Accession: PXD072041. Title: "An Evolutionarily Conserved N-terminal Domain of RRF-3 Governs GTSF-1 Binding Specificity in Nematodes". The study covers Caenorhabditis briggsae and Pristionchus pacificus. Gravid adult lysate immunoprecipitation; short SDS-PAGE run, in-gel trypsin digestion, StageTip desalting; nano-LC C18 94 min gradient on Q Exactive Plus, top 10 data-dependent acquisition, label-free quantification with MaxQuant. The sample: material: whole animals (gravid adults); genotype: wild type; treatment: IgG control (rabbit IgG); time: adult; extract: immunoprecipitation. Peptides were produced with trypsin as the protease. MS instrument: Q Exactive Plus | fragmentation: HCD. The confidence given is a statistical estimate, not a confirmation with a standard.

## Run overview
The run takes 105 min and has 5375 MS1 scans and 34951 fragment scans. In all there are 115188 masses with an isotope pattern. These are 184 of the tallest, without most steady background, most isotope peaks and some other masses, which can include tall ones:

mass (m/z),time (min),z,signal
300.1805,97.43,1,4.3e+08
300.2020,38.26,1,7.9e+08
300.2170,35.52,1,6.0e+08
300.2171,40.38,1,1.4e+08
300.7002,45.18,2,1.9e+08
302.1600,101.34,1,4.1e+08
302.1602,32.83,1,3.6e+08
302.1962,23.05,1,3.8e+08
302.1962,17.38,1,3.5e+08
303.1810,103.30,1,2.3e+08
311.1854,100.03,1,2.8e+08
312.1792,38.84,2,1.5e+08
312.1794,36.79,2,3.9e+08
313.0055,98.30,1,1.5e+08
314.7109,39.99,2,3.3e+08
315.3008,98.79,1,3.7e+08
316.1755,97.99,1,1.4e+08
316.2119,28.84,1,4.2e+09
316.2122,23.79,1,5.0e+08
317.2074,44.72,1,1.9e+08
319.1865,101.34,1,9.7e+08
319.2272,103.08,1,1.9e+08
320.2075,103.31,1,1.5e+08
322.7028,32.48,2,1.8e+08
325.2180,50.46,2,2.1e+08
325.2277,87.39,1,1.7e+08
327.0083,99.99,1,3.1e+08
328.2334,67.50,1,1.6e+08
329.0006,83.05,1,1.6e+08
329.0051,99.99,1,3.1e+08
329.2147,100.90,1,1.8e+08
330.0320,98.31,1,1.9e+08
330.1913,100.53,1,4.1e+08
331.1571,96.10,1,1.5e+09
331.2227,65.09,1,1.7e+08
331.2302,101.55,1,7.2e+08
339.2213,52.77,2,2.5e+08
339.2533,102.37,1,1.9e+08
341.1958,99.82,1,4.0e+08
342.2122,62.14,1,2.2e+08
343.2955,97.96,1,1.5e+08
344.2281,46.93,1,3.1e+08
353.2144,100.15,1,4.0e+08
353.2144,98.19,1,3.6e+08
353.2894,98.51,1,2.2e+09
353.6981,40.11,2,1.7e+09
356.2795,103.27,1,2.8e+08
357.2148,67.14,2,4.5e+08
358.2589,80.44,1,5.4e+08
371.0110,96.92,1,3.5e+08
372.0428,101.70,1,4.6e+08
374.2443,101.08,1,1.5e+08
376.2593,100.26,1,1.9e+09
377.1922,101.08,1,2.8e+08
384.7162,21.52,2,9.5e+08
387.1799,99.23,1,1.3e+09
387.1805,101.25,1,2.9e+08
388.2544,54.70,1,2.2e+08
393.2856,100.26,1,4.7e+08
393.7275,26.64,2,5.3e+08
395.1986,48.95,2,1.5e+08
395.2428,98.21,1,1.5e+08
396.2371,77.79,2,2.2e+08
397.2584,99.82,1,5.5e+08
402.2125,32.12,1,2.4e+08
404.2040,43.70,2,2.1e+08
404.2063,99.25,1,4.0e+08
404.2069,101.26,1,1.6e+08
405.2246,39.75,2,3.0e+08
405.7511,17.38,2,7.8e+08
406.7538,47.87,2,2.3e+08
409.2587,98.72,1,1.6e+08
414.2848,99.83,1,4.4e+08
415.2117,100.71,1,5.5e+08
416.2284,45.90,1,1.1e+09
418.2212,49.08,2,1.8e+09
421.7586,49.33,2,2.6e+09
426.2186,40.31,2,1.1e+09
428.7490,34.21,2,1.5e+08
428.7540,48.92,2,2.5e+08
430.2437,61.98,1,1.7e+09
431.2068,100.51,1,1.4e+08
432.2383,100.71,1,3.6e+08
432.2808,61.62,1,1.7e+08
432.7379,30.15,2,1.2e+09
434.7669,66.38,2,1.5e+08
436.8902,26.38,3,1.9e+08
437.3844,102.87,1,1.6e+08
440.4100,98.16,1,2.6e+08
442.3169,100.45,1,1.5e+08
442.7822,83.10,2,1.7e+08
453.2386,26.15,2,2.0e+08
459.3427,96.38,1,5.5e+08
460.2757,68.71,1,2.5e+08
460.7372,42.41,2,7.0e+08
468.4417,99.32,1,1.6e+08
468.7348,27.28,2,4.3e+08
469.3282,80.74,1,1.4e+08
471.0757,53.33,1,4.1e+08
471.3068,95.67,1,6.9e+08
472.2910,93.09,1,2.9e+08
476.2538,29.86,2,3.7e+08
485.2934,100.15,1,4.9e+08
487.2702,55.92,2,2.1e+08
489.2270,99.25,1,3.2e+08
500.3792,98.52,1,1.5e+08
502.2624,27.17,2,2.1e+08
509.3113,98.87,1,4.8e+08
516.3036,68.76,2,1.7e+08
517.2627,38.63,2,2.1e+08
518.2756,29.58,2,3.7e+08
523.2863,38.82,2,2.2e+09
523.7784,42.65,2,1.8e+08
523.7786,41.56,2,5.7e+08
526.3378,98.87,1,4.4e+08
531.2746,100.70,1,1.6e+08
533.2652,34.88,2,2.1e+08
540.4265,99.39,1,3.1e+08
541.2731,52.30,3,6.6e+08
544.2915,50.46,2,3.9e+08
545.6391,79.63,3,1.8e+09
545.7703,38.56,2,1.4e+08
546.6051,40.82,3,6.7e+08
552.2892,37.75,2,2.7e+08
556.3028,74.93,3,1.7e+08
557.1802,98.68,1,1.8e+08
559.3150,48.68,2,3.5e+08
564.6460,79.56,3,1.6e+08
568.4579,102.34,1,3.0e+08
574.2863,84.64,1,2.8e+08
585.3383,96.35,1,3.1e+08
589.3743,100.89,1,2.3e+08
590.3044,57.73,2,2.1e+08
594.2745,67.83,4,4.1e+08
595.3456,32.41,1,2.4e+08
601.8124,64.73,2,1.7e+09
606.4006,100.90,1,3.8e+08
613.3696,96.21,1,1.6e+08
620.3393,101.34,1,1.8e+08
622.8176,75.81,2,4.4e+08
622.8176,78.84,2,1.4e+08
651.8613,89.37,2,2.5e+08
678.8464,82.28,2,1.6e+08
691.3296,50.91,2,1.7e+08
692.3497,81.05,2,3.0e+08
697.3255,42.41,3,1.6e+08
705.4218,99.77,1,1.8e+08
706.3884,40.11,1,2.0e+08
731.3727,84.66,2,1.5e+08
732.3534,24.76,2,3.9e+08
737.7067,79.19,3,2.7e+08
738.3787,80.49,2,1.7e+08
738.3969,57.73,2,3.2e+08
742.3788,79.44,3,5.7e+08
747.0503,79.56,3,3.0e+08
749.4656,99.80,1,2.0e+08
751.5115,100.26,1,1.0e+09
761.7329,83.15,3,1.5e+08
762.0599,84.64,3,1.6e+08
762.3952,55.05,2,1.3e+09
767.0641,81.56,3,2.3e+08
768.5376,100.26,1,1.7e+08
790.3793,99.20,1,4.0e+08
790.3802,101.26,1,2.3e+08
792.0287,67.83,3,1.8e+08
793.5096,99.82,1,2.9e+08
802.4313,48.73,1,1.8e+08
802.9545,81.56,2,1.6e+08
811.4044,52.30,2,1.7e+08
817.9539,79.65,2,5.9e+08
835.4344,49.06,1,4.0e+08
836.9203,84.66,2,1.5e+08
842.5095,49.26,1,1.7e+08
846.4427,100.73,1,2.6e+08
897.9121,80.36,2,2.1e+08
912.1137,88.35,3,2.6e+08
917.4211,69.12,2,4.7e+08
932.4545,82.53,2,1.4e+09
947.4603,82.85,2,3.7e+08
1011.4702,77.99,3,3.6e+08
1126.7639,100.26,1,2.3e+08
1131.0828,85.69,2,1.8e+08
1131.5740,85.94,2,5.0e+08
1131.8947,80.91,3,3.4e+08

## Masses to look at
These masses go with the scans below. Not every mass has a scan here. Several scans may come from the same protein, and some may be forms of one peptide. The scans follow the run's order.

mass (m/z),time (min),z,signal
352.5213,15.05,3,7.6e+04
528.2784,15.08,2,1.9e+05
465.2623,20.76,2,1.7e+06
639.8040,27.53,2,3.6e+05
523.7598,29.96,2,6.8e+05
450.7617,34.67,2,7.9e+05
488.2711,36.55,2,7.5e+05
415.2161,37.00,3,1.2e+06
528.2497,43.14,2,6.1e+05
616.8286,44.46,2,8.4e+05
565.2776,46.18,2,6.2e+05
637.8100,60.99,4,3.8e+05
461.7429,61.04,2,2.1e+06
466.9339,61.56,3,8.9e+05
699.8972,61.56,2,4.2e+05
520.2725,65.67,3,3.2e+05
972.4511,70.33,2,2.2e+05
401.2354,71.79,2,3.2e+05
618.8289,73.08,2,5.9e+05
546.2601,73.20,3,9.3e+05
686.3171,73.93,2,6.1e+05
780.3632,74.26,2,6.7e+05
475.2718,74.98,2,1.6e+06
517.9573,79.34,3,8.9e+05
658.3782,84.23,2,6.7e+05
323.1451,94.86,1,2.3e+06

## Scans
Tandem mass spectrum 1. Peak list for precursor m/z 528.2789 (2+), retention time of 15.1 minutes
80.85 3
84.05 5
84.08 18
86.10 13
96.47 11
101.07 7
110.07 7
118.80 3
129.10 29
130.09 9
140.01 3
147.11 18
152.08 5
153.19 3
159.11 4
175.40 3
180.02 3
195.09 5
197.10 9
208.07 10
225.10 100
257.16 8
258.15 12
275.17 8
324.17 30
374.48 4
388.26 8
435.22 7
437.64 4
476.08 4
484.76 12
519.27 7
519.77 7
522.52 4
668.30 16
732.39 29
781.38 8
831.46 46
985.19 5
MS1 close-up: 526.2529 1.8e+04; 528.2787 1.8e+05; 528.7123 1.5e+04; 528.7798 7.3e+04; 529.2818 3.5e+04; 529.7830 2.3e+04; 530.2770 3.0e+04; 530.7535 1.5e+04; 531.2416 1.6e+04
Suggested sequence: SHVSQEIQK (99%)
Peak assignments: immonium E-18 84.05; immonium K-17 84.08; immonium L/I 86.10; immonium Q 101.07; immonium H 110.07; y1-18 129.10; y1-17 130.09; y1 147.11; a2 197.10; b2 225.10; y2-18 257.16; y2-17 258.15; y2 275.17; b3 324.17; y3 388.26; y8^2+ 484.76; precursor-18^2+ 519.27; precursor-17^2+ 519.77; b6 668.30; y6 732.39; b7 781.38; y7 831.46

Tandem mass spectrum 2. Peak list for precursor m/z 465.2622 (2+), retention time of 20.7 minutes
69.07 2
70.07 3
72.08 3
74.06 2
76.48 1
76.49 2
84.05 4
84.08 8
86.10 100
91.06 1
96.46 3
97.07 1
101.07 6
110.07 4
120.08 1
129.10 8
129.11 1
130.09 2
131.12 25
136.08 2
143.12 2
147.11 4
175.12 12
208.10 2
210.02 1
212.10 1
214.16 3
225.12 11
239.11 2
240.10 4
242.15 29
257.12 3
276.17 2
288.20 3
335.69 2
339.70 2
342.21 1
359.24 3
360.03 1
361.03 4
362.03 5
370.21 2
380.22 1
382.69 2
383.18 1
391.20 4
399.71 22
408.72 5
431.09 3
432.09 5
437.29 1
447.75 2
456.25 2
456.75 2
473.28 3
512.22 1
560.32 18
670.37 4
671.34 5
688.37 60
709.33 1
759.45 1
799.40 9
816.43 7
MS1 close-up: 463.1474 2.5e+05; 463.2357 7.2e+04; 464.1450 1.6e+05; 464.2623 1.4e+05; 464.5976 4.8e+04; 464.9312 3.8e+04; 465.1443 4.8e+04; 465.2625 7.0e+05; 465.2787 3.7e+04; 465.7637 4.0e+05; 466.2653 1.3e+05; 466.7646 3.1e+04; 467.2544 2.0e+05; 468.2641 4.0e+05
Suggested sequence: IQQSNAIR (99%)
Peak assignments: immonium Q-17 84.05; immonium L/I 86.10; immonium Q 101.07; immonium R 129.11; y1 175.12; a2 214.16; b2-17 225.12; b2 242.15; QQ internal 257.12; y2 288.20; y6-18^2+ 335.69; a3 342.21; y3 359.24; b3 370.21; y7-18^2+ 399.71; y7^2+ 408.72; precursor-18^2+ 456.25; precursor-17^2+ 456.75; y4 473.28; y5 560.32; y6-18 670.37; y6-17 671.34; y6 688.37; y7-17 799.40; y7 816.43

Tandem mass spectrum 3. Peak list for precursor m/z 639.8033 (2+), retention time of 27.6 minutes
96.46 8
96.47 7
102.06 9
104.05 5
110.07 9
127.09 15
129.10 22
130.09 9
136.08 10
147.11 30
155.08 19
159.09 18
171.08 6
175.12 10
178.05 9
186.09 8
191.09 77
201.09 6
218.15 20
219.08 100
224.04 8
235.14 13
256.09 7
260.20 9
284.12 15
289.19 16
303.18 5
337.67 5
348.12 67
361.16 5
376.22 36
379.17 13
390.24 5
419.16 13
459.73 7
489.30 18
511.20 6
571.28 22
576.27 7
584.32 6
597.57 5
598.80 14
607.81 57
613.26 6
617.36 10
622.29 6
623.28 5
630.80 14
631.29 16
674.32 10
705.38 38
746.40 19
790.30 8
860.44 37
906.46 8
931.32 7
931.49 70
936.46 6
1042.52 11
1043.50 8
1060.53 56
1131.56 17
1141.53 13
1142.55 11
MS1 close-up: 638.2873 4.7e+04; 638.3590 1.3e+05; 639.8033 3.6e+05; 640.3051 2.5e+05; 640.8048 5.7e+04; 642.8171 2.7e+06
Suggested sequence: M(+15.99)AEANEQLSAAK (99%)
Peak assignments: immonium E 102.06; immonium M 104.05; y1-18 129.10; y1-17 130.09; y1 147.11; b2-64 155.08; AN internal 186.09; a2 191.09; AE internal 201.09; y2 218.15; b2 219.08; b3-64 284.12; y3 289.19; b3 348.12; y4 376.22; b4 419.16; y5 489.30; precursor-64^2+ 607.81; y6 617.36; precursor-18^2+ 630.80; precursor-17^2+ 631.29; y7 746.40; b7 790.30; y8 860.44; y9 931.49; y10-18 1042.52; y10-17 1043.50; y10 1060.53; y11 1131.56

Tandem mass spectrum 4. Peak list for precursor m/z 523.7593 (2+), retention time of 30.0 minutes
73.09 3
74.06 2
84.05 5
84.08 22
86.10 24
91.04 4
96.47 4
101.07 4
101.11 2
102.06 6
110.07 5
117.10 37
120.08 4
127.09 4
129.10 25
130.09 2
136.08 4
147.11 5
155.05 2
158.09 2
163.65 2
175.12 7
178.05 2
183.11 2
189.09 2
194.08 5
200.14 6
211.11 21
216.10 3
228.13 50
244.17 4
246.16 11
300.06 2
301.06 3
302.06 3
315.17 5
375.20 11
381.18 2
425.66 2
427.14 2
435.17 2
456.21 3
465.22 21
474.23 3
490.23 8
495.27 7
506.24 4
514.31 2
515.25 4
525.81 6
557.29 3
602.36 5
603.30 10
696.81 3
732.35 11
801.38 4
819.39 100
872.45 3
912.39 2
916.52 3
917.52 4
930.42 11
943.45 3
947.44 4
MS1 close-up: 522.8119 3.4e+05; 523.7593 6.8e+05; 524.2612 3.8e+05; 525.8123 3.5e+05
Suggested sequence: VQSELDEAR (99%)
Peak assignments: immonium E-18 84.05; immonium L/I 86.10; immonium Q 101.07; immonium E 102.06; y1-17 158.09; y1 175.12; a2 200.14; b2-17 211.11; QS internal 216.10; b2 228.13; y2 246.16; b3 315.17; y3 375.20; y8-18^2+ 465.22; y8^2+ 474.23; y4 490.23; precursor-17^2+ 515.25; b5 557.29; y6 732.35; b7 801.38; y7 819.39; y8-17 930.42; y8 947.44

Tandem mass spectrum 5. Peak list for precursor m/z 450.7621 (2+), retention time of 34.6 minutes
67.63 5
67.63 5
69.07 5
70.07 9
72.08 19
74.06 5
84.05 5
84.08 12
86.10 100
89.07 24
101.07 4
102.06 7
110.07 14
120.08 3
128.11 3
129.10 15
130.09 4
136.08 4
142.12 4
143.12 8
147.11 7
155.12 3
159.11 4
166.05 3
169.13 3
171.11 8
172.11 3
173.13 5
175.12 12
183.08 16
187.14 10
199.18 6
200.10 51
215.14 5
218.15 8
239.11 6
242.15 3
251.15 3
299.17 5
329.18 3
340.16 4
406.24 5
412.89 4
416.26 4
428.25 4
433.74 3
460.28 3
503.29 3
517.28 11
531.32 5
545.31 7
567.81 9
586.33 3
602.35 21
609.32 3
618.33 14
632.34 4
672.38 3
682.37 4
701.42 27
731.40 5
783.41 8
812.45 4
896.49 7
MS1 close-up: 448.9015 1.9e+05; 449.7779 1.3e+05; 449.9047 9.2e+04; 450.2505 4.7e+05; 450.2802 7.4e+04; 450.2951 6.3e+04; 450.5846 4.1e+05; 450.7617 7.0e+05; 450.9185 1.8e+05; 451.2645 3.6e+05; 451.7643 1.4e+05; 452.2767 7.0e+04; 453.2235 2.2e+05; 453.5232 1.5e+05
Suggested sequence: AQVAALEAK (95%)
Peak assignments: immonium V 72.08; immonium E-18 84.05; immonium K-17 84.08; immonium L/I 86.10; immonium Q 101.07; immonium E 102.06; y1-18 129.10; y1-17 130.09; VA-28 internal 143.12; y1 147.11; VA internal 171.11; a2 172.11; b2-17 183.08; b2 200.10; y2 218.15; VAA internal 242.15; b3 299.17; y3-18 329.18; y8-18^2+ 406.24; y4 460.28; y5 531.32; y6 602.35; y7 701.42; y8-17 812.45

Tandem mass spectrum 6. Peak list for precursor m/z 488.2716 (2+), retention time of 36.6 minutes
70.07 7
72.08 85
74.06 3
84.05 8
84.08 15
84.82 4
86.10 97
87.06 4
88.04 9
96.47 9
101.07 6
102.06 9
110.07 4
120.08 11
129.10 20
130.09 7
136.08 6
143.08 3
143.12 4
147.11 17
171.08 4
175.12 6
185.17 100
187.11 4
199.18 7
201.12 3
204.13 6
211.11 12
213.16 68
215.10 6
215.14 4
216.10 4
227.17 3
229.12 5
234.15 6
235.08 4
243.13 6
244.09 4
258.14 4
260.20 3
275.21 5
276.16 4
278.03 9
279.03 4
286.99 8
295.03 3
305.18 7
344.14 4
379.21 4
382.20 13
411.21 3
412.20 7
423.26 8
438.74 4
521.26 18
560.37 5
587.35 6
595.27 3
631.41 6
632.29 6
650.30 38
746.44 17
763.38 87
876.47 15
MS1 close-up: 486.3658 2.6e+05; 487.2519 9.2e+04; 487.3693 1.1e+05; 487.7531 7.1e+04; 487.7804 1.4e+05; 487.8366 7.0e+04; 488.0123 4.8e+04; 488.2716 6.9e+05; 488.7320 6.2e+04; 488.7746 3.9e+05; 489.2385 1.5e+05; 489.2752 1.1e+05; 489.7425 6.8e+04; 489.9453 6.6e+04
Suggested sequence: VLIESEASK (99%)
Peak assignments: immonium V 72.08; immonium E-18 84.05; immonium K-17 84.08; immonium L/I 86.10; immonium E 102.06; y1-18 129.10; y1-17 130.09; y1 147.11; a2 185.17; LI-28 internal 199.18; b2 213.16; IE-28 internal 215.14; LI internal 227.17; y2 234.15; IE internal 243.13; y3 305.18; y7^2+ 382.20; y8^2+ 438.74; y5 521.26; y6-18 632.29; y6 650.30; y7 763.38; y8 876.47

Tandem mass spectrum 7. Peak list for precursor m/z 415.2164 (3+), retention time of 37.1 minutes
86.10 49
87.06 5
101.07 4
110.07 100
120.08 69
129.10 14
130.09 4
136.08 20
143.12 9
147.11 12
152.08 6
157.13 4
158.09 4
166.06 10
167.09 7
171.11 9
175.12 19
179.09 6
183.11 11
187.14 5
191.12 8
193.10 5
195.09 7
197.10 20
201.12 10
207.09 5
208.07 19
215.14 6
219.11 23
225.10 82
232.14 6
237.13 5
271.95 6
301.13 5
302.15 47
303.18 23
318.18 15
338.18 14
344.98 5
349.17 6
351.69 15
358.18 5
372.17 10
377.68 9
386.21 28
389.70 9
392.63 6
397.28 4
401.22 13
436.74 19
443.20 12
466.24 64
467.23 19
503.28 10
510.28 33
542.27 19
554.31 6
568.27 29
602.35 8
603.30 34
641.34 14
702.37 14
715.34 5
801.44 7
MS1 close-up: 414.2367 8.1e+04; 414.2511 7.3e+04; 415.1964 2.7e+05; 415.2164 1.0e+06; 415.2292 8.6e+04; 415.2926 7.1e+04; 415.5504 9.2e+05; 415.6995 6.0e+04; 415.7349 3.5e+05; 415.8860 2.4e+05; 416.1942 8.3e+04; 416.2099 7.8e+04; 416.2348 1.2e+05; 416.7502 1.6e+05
Suggested sequence: SHFAVVHYAGR (99%)
Peak assignments: immonium H 110.07; immonium F 120.08; immonium Y 136.08; AV-28 internal 143.12; y1-17 158.09; AV internal 171.11; y1 175.12; FA-28 internal 191.12; a2 197.10; b2-18 207.09; FA internal 219.11; b2 225.10; y2 232.14; VH internal 237.13; HY internal 301.13; y5^2+ 302.15; y3 303.18; FAV internal 318.18; y6^2+ 351.69; b3 372.17; y10^3+ 386.21; b7^2+ 389.70; y7^2+ 401.22; y8^2+ 436.74; b4 443.20; y4 466.24; y9^2+ 510.28; b5 542.27; y5 603.30; b6 641.34; y6 702.37; y7 801.44

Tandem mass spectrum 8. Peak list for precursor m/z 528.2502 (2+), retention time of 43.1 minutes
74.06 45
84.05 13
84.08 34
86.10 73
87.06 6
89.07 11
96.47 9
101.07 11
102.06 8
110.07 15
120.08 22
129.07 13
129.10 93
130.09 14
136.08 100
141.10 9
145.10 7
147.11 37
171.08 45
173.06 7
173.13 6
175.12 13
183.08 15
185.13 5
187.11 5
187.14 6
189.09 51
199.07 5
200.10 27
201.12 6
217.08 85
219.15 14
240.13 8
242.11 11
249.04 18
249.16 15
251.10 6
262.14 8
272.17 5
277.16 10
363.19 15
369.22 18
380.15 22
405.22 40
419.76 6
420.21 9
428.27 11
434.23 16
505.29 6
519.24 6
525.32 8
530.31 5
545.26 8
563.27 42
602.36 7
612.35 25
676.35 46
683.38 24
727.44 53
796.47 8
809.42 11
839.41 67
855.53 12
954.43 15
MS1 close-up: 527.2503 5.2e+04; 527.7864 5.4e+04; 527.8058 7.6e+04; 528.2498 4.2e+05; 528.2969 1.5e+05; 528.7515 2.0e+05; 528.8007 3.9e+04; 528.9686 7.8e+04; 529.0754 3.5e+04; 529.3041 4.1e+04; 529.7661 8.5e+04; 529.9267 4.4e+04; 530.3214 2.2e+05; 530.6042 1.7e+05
Suggested sequence: TDYLEATDK (99%)
Peak assignments: a1 74.06; immonium E-18 84.05; immonium K-17 84.08; immonium L/I 86.10; immonium E 102.06; y1-18 129.10; y1-17 130.09; immonium Y 136.08; y1 147.11; a2 189.09; b2-18 199.07; b2 217.08; YL-28 internal 249.16; y2 262.14; YL internal 277.16; y3 363.19; b3 380.15; y7^2+ 420.21; y4 434.23; precursor-18^2+ 519.24; y5-18 545.26; y5 563.27; y6 676.35; y7 839.41; y8 954.43

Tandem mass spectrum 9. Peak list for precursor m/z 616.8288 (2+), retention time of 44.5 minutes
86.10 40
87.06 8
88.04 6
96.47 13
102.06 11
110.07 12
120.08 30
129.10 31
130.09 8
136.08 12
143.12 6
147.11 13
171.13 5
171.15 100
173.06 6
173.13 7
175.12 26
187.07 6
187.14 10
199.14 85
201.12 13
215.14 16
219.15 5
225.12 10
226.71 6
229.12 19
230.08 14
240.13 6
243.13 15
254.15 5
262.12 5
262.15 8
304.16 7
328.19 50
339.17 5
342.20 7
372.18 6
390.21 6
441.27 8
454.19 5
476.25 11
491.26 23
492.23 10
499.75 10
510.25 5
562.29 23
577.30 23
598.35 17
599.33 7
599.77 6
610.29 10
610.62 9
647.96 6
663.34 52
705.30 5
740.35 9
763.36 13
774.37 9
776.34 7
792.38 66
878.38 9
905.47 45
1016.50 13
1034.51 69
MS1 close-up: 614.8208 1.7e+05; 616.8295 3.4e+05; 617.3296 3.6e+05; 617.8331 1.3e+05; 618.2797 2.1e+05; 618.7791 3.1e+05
Suggested sequence: VVELETATQSR (99%)
Peak assignments: immonium L/I 86.10; immonium E 102.06; a2 171.15; y1 175.12; b2 199.14; VE-28 internal 201.12; EL-28 internal 215.14; EL-18 internal 225.12; VE internal 229.12; EL internal 243.13; y2 262.15; b3 328.19; VEL internal 342.20; ELE internal 372.18; y3 390.21; b4 441.27; y4 491.26; y5 562.29; y6 663.34; y7-18 774.37; y7 792.38; y8 905.47; y9-18 1016.50; y9 1034.51

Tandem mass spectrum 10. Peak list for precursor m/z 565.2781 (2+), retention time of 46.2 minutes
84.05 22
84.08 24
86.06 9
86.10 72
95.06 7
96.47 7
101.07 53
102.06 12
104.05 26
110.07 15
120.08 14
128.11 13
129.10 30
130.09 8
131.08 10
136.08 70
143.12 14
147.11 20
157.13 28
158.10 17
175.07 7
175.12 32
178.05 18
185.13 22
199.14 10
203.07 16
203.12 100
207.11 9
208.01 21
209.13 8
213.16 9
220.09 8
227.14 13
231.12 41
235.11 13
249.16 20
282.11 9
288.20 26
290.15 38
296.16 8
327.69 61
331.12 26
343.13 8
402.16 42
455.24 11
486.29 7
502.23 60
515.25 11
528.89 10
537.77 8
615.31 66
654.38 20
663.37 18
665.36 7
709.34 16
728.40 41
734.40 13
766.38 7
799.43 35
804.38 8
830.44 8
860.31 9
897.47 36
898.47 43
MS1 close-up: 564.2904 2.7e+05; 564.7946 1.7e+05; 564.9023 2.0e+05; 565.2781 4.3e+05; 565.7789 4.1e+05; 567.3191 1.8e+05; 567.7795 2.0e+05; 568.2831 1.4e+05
Suggested sequence: SDQAILPDDR (99%)
Peak assignments: immonium Q-17 84.05; immonium L/I 86.10; immonium Q 101.07; a2 175.07; y1 175.12; b2 203.07; y2 290.15; b3 331.12; b4 402.16; y8-18^2+ 455.24; y4 502.23; b5 515.25; y5 615.31; y6 728.40; y7 799.43

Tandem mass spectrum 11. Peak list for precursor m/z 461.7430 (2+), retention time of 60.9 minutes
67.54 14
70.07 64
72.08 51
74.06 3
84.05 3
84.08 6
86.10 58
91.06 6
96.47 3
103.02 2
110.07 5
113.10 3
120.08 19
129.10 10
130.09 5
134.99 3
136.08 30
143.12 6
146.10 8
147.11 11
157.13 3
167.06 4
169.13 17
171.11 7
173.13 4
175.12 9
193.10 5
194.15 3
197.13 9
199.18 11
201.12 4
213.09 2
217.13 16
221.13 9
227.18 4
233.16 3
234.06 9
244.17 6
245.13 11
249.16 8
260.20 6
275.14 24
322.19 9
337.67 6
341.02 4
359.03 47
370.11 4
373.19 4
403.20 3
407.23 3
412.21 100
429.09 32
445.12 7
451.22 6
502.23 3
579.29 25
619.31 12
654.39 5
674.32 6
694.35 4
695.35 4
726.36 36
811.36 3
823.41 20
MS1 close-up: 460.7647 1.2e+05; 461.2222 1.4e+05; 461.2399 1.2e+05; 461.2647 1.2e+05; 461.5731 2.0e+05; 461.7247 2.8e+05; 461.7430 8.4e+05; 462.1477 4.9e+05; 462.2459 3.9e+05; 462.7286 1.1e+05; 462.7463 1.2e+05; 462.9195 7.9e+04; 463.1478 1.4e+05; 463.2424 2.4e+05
Suggested sequence: VPFQEFR (99%)
Peak assignments: immonium P 70.07; immonium V 72.08; immonium E-18 84.05; immonium F 120.08; a2 169.13; y1 175.12; b2 197.13; PF-28 internal 217.13; PF internal 245.13; y2 322.19; PFQ internal 373.19; y6-18^2+ 403.20; y6^2+ 412.21; y3 451.22; PFQE internal 502.23; y4 579.29; y5 726.36; y6 823.41

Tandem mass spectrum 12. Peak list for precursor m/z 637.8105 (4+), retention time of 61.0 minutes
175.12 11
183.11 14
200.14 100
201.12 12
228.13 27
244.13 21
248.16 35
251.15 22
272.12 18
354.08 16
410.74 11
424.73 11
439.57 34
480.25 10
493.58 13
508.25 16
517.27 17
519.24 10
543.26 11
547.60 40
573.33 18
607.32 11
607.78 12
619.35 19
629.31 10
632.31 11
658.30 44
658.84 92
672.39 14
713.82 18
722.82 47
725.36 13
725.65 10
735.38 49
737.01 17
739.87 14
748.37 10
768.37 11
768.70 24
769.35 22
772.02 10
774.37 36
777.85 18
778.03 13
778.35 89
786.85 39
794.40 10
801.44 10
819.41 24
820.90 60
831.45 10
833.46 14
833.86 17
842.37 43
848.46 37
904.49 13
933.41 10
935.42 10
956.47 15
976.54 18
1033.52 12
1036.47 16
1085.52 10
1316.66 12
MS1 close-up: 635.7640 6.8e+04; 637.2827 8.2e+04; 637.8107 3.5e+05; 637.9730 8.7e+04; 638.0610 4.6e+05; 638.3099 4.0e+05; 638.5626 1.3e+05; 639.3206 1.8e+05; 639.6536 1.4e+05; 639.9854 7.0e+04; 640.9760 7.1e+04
Suggested sequence: NILHEQLQQETEEHAELEETK (99%)
Peak assignments: a2 200.14; b2 228.13; y2 248.16; LH internal 251.15; b7^2+ 424.73; b8-17^2+ 480.25; LHEQ internal 508.25; y9^2+ 543.26; b5 607.32; y10^2+ 607.78; y11^2+ 658.30; y12-18^2+ 713.82; y12^2+ 722.82; b6 735.38; y6 748.37; y19^3+ 774.37; y13-18^2+ 777.85; y13-17^2+ 778.35; y13^2+ 786.85; y7 819.41; b7-17 831.45; y14-17^2+ 842.37; b7 848.46; y8 956.47; y9 1085.52; b11-18 1316.66

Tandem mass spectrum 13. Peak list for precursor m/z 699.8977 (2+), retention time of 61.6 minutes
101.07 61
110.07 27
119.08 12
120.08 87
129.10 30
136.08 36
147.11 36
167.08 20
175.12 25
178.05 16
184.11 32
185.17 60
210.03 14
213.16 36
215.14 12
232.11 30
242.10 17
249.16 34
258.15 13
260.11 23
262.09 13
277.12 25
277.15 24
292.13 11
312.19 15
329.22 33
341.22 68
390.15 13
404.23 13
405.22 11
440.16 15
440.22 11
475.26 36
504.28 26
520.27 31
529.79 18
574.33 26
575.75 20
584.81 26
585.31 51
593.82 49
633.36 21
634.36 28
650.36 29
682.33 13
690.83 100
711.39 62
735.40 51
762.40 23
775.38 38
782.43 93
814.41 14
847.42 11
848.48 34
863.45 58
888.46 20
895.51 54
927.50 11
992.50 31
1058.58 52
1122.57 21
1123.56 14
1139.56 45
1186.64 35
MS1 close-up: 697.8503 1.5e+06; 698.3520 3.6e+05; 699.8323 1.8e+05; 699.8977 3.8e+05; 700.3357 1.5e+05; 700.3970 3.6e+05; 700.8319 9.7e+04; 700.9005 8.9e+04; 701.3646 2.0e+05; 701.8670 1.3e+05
Suggested sequence: VIQYLAHVAGATR (99%)
Peak assignments: immonium Q 101.07; immonium H 110.07; immonium Y 136.08; y1 175.12; a2 185.17; b2 213.16; QY internal 292.13; b3 341.22; y4 404.23; y5 475.26; b4 504.28; y10^2+ 529.79; y6 574.33; y11-18^2+ 584.81; y11-17^2+ 585.31; y11^2+ 593.82; y12^2+ 650.36; y7 711.39; y8 782.43; y9 895.51; y10 1058.58; y11 1186.64

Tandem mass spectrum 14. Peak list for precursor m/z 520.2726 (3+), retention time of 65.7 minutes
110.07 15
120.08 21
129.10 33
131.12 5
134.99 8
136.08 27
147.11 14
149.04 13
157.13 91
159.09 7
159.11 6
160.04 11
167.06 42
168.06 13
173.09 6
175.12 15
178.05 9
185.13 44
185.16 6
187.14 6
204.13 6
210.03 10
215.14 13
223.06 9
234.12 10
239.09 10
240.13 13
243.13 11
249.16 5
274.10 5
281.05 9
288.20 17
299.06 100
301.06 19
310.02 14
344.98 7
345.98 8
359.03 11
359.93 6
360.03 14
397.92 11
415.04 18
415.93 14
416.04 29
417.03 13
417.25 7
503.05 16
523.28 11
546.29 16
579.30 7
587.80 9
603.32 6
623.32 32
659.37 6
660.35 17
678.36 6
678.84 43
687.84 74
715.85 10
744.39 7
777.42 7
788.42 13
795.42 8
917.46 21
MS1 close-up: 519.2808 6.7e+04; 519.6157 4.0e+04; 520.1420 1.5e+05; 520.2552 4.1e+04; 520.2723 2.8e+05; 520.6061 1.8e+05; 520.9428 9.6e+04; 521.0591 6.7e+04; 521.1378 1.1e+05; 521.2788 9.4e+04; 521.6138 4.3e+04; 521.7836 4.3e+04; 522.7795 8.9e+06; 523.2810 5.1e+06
Suggested sequence: ALEAEKEELEELR (99%)
Peak assignments: a2 157.13; y1 175.12; b2 185.13; y2 288.20; y3 417.25; y8^2+ 523.28; y4 546.29; y9-17^2+ 579.30; y9^2+ 587.80; y10^2+ 623.32; y5 659.37; y11-18^2+ 678.84; y11^2+ 687.84; y12^2+ 744.39; y6 788.42; y7 917.46

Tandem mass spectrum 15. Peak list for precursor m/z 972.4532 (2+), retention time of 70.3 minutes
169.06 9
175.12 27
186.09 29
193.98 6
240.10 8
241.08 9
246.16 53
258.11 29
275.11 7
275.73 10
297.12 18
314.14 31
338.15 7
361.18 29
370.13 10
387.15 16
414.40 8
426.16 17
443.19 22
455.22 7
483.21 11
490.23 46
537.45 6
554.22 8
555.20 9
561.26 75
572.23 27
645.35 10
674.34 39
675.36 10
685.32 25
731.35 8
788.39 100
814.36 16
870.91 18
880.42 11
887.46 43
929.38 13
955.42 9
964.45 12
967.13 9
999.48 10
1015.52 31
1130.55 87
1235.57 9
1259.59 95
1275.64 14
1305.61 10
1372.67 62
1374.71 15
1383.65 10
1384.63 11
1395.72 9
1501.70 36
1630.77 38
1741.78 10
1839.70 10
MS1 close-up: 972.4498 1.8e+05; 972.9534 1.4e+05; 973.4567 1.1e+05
Suggested sequence: GQQEELEDQVNLAEDAR (99%)
Peak assignments: b2-17 169.06; y1 175.12; b2 186.09; QE-18 internal 240.10; y2 246.16; QE internal 258.11; b3-17 297.12; b3 314.14; y3 361.18; QEE internal 387.15; b4-17 426.16; b4 443.19; y4 490.23; b5-18 554.22; b5-17 555.20; y5 561.26; b5 572.23; y6 674.34; b6 685.32; y7 788.39; b7 814.36; y15-18^2+ 870.91; y8 887.46; b8 929.38; y9 1015.52; y10 1130.55; y11 1259.59; y12 1372.67; b12 1383.65; y13 1501.70; y14 1630.77; y15-17 1741.78

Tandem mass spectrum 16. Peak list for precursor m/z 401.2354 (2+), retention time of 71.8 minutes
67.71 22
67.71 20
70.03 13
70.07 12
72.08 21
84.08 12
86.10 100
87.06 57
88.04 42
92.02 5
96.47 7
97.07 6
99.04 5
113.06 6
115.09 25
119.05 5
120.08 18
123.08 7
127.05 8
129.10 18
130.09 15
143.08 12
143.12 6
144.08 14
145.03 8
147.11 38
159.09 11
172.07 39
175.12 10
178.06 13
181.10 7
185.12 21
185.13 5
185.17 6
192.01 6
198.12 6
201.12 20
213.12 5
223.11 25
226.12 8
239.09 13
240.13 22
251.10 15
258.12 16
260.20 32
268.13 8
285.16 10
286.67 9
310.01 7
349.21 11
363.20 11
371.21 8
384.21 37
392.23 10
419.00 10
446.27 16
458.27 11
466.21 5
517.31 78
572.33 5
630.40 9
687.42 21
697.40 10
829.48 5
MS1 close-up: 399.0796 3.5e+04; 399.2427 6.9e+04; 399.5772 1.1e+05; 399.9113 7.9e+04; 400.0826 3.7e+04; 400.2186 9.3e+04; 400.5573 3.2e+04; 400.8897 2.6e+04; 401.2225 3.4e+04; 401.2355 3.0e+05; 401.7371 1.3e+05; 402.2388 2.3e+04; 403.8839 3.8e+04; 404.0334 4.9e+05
Suggested sequence: NGLAWLK (99%)
Peak assignments: immonium K-17 84.08; immonium L/I 86.10; a1 87.06; y1-18 129.10; y1-17 130.09; a2 144.08; y1 147.11; immonium W 159.09; b2 172.07; LA internal 185.13; AW internal 258.12; y2 260.20; b3-17 268.13; b3 285.16; LAW internal 371.21; precursor-18^2+ 392.23; y3 446.27; y4 517.31; y5 630.40; y6 687.42

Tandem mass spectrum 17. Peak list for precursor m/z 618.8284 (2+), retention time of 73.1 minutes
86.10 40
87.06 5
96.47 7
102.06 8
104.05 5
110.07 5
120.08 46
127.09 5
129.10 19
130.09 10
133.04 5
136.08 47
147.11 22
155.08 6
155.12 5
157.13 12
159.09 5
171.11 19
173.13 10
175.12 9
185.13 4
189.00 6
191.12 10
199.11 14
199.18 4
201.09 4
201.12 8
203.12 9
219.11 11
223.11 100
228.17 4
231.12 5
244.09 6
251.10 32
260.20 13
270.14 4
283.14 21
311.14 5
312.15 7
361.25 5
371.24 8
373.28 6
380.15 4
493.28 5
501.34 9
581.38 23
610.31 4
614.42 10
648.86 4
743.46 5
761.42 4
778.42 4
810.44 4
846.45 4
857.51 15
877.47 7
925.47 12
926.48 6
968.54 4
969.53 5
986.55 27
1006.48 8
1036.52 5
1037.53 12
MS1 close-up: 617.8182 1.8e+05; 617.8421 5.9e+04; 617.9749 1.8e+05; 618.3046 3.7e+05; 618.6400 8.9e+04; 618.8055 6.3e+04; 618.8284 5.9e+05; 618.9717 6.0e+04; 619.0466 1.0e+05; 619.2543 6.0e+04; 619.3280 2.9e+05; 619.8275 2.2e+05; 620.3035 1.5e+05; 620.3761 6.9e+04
Suggested sequence: SYENEIQILK (99%)
Peak assignments: immonium L/I 86.10; immonium N 87.06; immonium E 102.06; y1-18 129.10; y1-17 130.09; immonium Y 136.08; y1 147.11; a2 223.11; EN internal 244.09; b2 251.10; y2 260.20; y3 373.28; b3 380.15; y4 501.34; precursor-17^2+ 610.31; y5 614.42; y6 743.46; y7 857.51; y8-18 968.54; y8-17 969.53; y8 986.55

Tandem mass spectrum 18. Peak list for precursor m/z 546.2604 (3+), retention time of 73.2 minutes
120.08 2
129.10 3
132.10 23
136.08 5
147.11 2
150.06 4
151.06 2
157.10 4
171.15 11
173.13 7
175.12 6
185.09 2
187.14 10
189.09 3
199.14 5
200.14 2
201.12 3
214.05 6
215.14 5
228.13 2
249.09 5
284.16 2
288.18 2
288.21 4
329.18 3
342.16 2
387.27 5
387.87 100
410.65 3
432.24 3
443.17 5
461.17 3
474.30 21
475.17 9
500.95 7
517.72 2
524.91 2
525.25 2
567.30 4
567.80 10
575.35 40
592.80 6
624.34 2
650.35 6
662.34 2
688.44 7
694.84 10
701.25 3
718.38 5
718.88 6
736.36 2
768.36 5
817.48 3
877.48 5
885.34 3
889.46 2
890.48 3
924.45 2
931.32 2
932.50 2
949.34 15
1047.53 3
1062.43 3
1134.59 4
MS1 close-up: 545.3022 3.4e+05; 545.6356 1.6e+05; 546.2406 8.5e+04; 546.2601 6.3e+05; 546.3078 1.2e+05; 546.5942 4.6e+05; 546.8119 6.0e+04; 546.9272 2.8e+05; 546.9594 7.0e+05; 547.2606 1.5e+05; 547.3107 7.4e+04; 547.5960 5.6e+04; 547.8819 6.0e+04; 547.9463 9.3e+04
Suggested sequence: TM(+15.99)GFHDDEITSVLR (99%)
Peak assignments: immonium F 120.08; y1 175.12; b2-64 185.09; b2 249.09; y5^2+ 288.18; y2 288.21; GFH internal 342.16; y3 387.27; b7^2+ 410.65; y4 474.30; b8^2+ 475.17; y5 575.35; y10^2+ 592.80; y6 688.44; y12^2+ 694.84; y13-64^2+ 736.36; y13^2+ 768.36; y7 817.48; b8-64 885.34; b8-18 931.32; y8 932.50; b8 949.34; y9 1047.53; b9 1062.43

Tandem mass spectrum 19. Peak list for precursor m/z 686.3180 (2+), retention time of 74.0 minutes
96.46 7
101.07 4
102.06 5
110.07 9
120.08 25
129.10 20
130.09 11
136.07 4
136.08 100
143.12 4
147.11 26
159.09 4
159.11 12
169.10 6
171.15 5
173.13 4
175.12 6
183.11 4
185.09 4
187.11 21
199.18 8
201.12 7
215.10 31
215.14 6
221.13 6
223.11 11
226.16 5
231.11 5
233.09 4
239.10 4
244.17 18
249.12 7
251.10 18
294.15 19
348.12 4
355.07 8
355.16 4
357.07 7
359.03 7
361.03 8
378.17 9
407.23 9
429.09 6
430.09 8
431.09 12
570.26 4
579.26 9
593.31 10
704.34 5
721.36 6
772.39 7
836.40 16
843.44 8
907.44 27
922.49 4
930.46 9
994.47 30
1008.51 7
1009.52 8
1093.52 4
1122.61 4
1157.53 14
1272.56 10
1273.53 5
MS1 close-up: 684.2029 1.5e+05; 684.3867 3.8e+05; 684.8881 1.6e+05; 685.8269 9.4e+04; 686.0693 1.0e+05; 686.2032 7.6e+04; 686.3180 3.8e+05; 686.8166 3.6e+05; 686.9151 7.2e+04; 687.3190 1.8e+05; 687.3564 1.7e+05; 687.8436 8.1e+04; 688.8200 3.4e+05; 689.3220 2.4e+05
Suggested sequence: VDYSADQWLM(+15.99)K (99%)
Peak assignments: immonium Q 101.07; y1-18 129.10; y1-17 130.09; immonium Y 136.08; y1 147.11; immonium W 159.09; a2 187.11; b2 215.10; YS-28 internal 223.11; YS-18 internal 233.09; YS internal 251.10; y2 294.15; b3 378.17; y3 407.23; y9-18^2+ 570.26; y9^2+ 579.26; y4 593.31; y5-17 704.34; y5 721.36; y6 836.40; y7-64 843.44; y7 907.44; y8 994.47; y9 1157.53; y10 1272.56

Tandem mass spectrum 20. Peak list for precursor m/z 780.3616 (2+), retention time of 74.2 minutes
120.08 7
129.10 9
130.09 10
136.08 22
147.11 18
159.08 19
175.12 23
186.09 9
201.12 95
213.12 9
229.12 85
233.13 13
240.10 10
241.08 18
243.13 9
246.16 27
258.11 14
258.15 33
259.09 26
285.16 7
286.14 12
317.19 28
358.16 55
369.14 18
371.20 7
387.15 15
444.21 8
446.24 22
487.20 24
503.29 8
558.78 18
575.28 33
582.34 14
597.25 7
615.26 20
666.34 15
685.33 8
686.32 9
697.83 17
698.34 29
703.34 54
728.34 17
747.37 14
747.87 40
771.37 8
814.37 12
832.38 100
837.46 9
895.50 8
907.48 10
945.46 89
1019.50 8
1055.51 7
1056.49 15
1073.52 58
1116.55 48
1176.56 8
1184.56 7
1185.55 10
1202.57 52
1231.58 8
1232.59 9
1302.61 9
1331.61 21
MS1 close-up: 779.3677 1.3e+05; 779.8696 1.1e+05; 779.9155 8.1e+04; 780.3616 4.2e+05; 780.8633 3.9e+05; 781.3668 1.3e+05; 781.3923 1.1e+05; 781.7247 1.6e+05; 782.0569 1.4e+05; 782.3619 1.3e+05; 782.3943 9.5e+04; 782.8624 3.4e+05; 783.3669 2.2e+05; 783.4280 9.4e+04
Suggested sequence: DLEEQLEQEEAAR (99%)
Peak assignments: y1 175.12; a2 201.12; b2 229.12; EQ-18 internal 240.10; EE-18 internal 241.08; LE internal 243.13; y2 246.16; EQ internal 258.11; EE internal 259.09; y3 317.19; b3 358.16; EEQ-18 internal 369.14; EQL internal 371.20; EEQ internal 387.15; y4 446.24; b4 487.20; y5 575.28; b5-18 597.25; b5 615.26; y6-18 685.33; y6-17 686.32; y6 703.34; b6 728.34; precursor-18^2+ 771.37; y7-18 814.37; y7 832.38; y8 945.46; y9-18 1055.51; y9-17 1056.49; y9 1073.52; y10-18 1184.56; y10-17 1185.55; y10 1202.57; y11 1331.61

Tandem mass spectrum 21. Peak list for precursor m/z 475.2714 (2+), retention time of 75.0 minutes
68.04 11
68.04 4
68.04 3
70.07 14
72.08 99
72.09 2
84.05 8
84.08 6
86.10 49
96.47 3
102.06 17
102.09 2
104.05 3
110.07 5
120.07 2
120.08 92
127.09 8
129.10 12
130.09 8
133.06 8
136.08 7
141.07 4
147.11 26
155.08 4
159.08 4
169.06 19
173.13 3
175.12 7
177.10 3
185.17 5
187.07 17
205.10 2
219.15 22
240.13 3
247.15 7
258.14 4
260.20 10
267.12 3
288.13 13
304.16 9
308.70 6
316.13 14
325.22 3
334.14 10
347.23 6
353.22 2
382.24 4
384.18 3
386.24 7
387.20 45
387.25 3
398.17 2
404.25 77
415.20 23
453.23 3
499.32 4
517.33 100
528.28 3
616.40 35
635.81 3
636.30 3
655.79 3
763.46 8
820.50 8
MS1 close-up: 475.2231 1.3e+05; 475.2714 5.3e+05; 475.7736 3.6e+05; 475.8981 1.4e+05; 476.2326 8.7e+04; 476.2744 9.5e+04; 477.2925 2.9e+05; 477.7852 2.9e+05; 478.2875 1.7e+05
Suggested sequence: EGFVLGSIK (90%) / EGFVIGSIK (10%)
Peak assignments under the best match: immonium V 72.08; immonium E-18 84.05; immonium K-17 84.08; immonium L/I 86.10; a1 102.06; immonium F 120.08; y1-18 129.10; y1-17 130.09; y1 147.11; a2 159.08; b2-18 169.06; GF-28 internal 177.10; b2 187.07; GF internal 205.10; FV-28 internal 219.15; LGS-18 internal 240.13; FV internal 247.15; LGS internal 258.14; y2 260.20; y6^2+ 308.70; b3-18 316.13; b3 334.14; y3 347.23; y7^2+ 382.24; y4-18 386.24; y4 404.25; b4-18 415.20; y5-18 499.32; y5 517.33; b5-18 528.28; y6 616.40; y7 763.46; y8 820.50

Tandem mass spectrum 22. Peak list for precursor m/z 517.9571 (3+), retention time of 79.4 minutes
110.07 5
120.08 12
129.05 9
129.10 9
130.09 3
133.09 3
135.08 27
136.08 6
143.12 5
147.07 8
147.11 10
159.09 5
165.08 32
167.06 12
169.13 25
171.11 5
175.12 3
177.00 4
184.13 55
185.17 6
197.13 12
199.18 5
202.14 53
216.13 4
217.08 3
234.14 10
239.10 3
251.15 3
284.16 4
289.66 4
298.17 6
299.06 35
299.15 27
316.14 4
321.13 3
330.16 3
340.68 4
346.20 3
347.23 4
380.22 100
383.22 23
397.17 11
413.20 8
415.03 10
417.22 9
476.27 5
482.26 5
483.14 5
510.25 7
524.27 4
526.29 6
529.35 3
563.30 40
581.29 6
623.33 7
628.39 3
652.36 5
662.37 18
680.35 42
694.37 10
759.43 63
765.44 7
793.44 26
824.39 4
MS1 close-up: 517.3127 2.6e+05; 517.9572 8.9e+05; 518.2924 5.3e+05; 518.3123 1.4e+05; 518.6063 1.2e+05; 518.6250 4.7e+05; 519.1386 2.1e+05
Suggested sequence: VC(+57.02)HLLGLPVSELSK (99%)
Peak assignments: immonium H 110.07; y1-18 129.10; y1-17 130.09; LG-28 internal 143.12; y1 147.11; PV-28 internal 169.13; LG internal 171.11; PV internal 197.13; y2-18 216.13; SE internal 217.08; y2 234.14; HL internal 251.15; PVS internal 284.16; SEL internal 330.16; b6^2+ 340.68; y3 347.23; y7^2+ 380.22; b3 397.17; PVSE internal 413.20; y4 476.27; a4 482.26; b4 510.25; C(+57.02)HLL internal 524.27; PVSEL internal 526.29; y5 563.30; b5 623.33; a6 652.36; y6 662.37; b6 680.35; b13-18^2+ 694.37; y7 759.43; a7 765.44; b7 793.44

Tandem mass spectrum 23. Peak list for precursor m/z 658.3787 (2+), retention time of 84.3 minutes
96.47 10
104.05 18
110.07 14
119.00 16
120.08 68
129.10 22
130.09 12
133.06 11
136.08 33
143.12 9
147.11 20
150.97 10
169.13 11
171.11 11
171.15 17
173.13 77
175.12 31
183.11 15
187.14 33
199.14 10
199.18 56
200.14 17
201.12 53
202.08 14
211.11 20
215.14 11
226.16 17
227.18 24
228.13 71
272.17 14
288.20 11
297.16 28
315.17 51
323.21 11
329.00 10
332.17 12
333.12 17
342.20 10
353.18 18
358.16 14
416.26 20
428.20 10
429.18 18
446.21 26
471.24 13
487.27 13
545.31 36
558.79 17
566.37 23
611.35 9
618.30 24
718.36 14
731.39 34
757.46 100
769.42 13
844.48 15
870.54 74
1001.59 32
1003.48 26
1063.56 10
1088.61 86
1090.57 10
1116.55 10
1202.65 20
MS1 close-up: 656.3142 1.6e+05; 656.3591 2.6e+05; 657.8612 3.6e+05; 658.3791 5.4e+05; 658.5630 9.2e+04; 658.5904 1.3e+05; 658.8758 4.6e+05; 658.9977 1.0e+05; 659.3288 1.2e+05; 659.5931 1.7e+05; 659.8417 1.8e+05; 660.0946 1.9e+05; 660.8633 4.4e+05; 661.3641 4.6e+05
Suggested sequence: INSMLVLEQLR (90%)
Peak assignments: immonium M 104.05; y1 175.12; a2 200.14; NS internal 202.08; b2-17 211.11; b2 228.13; y2 288.20; b3-18 297.16; b3 315.17; SML internal 332.17; NSM internal 333.12; VLE internal 342.20; y3 416.26; b4-18 428.20; b4-17 429.18; b4 446.21; y4 545.31; y6 757.46; y7 870.54; y8 1001.59; y9 1088.61; y10 1202.65

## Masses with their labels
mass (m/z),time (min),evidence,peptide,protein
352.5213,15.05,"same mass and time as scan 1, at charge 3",SHVSQEIQK,Nmy-1 (A0A2A6CU27)
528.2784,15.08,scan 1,SHVSQEIQK,Nmy-1 (A0A2A6CU27)
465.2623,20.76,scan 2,IQQSNAIR,Nmy-1 (A0A2A6CU27)
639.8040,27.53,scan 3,M(+15.99)AEANEQLSAAK,Nmy-1 (A0A2A6CU27)
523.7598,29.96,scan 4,VQSELDEAR,Nmy-1 (A0A2A6CU27)
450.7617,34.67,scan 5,AQVAALEAK,Nmy-1 (A0A2A6CU27)
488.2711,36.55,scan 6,VLIESEASK,Nmy-1 (A0A2A6CU27)
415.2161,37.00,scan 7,SHFAVVHYAGR,Nmy-1 (A0A2A6CU27)
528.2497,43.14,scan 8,TDYLEATDK,Nmy-1 (A0A2A6CU27)
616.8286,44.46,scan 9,VVELETATQSR,Nmy-1 (A0A2A6CU27)
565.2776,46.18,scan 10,SDQAILPDDR,Nmy-1 (A0A2A6CU27)
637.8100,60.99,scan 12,NILHEQLQQETEEHAELEETK,Nmy-1 (A0A2A6CU27)
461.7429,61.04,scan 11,VPFQEFR,Nmy-1 (A0A2A6CU27)
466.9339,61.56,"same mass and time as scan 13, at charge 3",VIQYLAHVAGATR,Nmy-1 (A0A2A6CU27)
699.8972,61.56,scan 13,VIQYLAHVAGATR,Nmy-1 (A0A2A6CU27)
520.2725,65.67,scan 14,ALEAEKEELEELR,Nmy-1 (A0A2A6CU27)
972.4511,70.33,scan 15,GQQEELEDQVNLAEDAR,Nmy-1 (A0A2A6CU27)
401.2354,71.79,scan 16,NGLAWLK,Nmy-1 (A0A2A6CU27)
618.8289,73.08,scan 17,SYENEIQILK,Nmy-1 (A0A2A6CU27)
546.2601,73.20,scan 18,TM(+15.99)GFHDDEITSVLR,Nmy-1 (A0A2A6CU27)
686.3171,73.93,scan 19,VDYSADQWLM(+15.99)K,Nmy-1 (A0A2A6CU27)
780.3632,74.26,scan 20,DLEEQLEQEEAAR,Nmy-1 (A0A2A6CU27)
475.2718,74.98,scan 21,EGFVLGSIK,Nmy-1 (A0A2A6CU27)
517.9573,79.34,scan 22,VC(+57.02)HLLGLPVSELSK,Nmy-1 (A0A2A6CU27)
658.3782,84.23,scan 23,INSMLVLEQLR,Nmy-1 (A0A2A6CU27)
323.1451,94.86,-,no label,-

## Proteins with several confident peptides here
- Scans 1, 2, 3, 4, 5, 6, 7, 8, 9, 10, 11, 12, 13, 14, 15, 16, 17, 18, 19, 20, 21, 22 and 23: 23 peptides of Nmy-1 (WBGene00095254, A0A2A6CU27, Pristionchus pacificus). These scans cover residues 47-55, 166-178, 321-334, 353-362, 367-380, 555-576, 681-691, 710-716, 801-808, 813-819, 900-920, 971-983, 1077-1085, 1170-1187, 1422-1430, 1501-1527, 1638-1649, 1651-1663, 1744-1754 and 1757-1765 of its 1916 residues.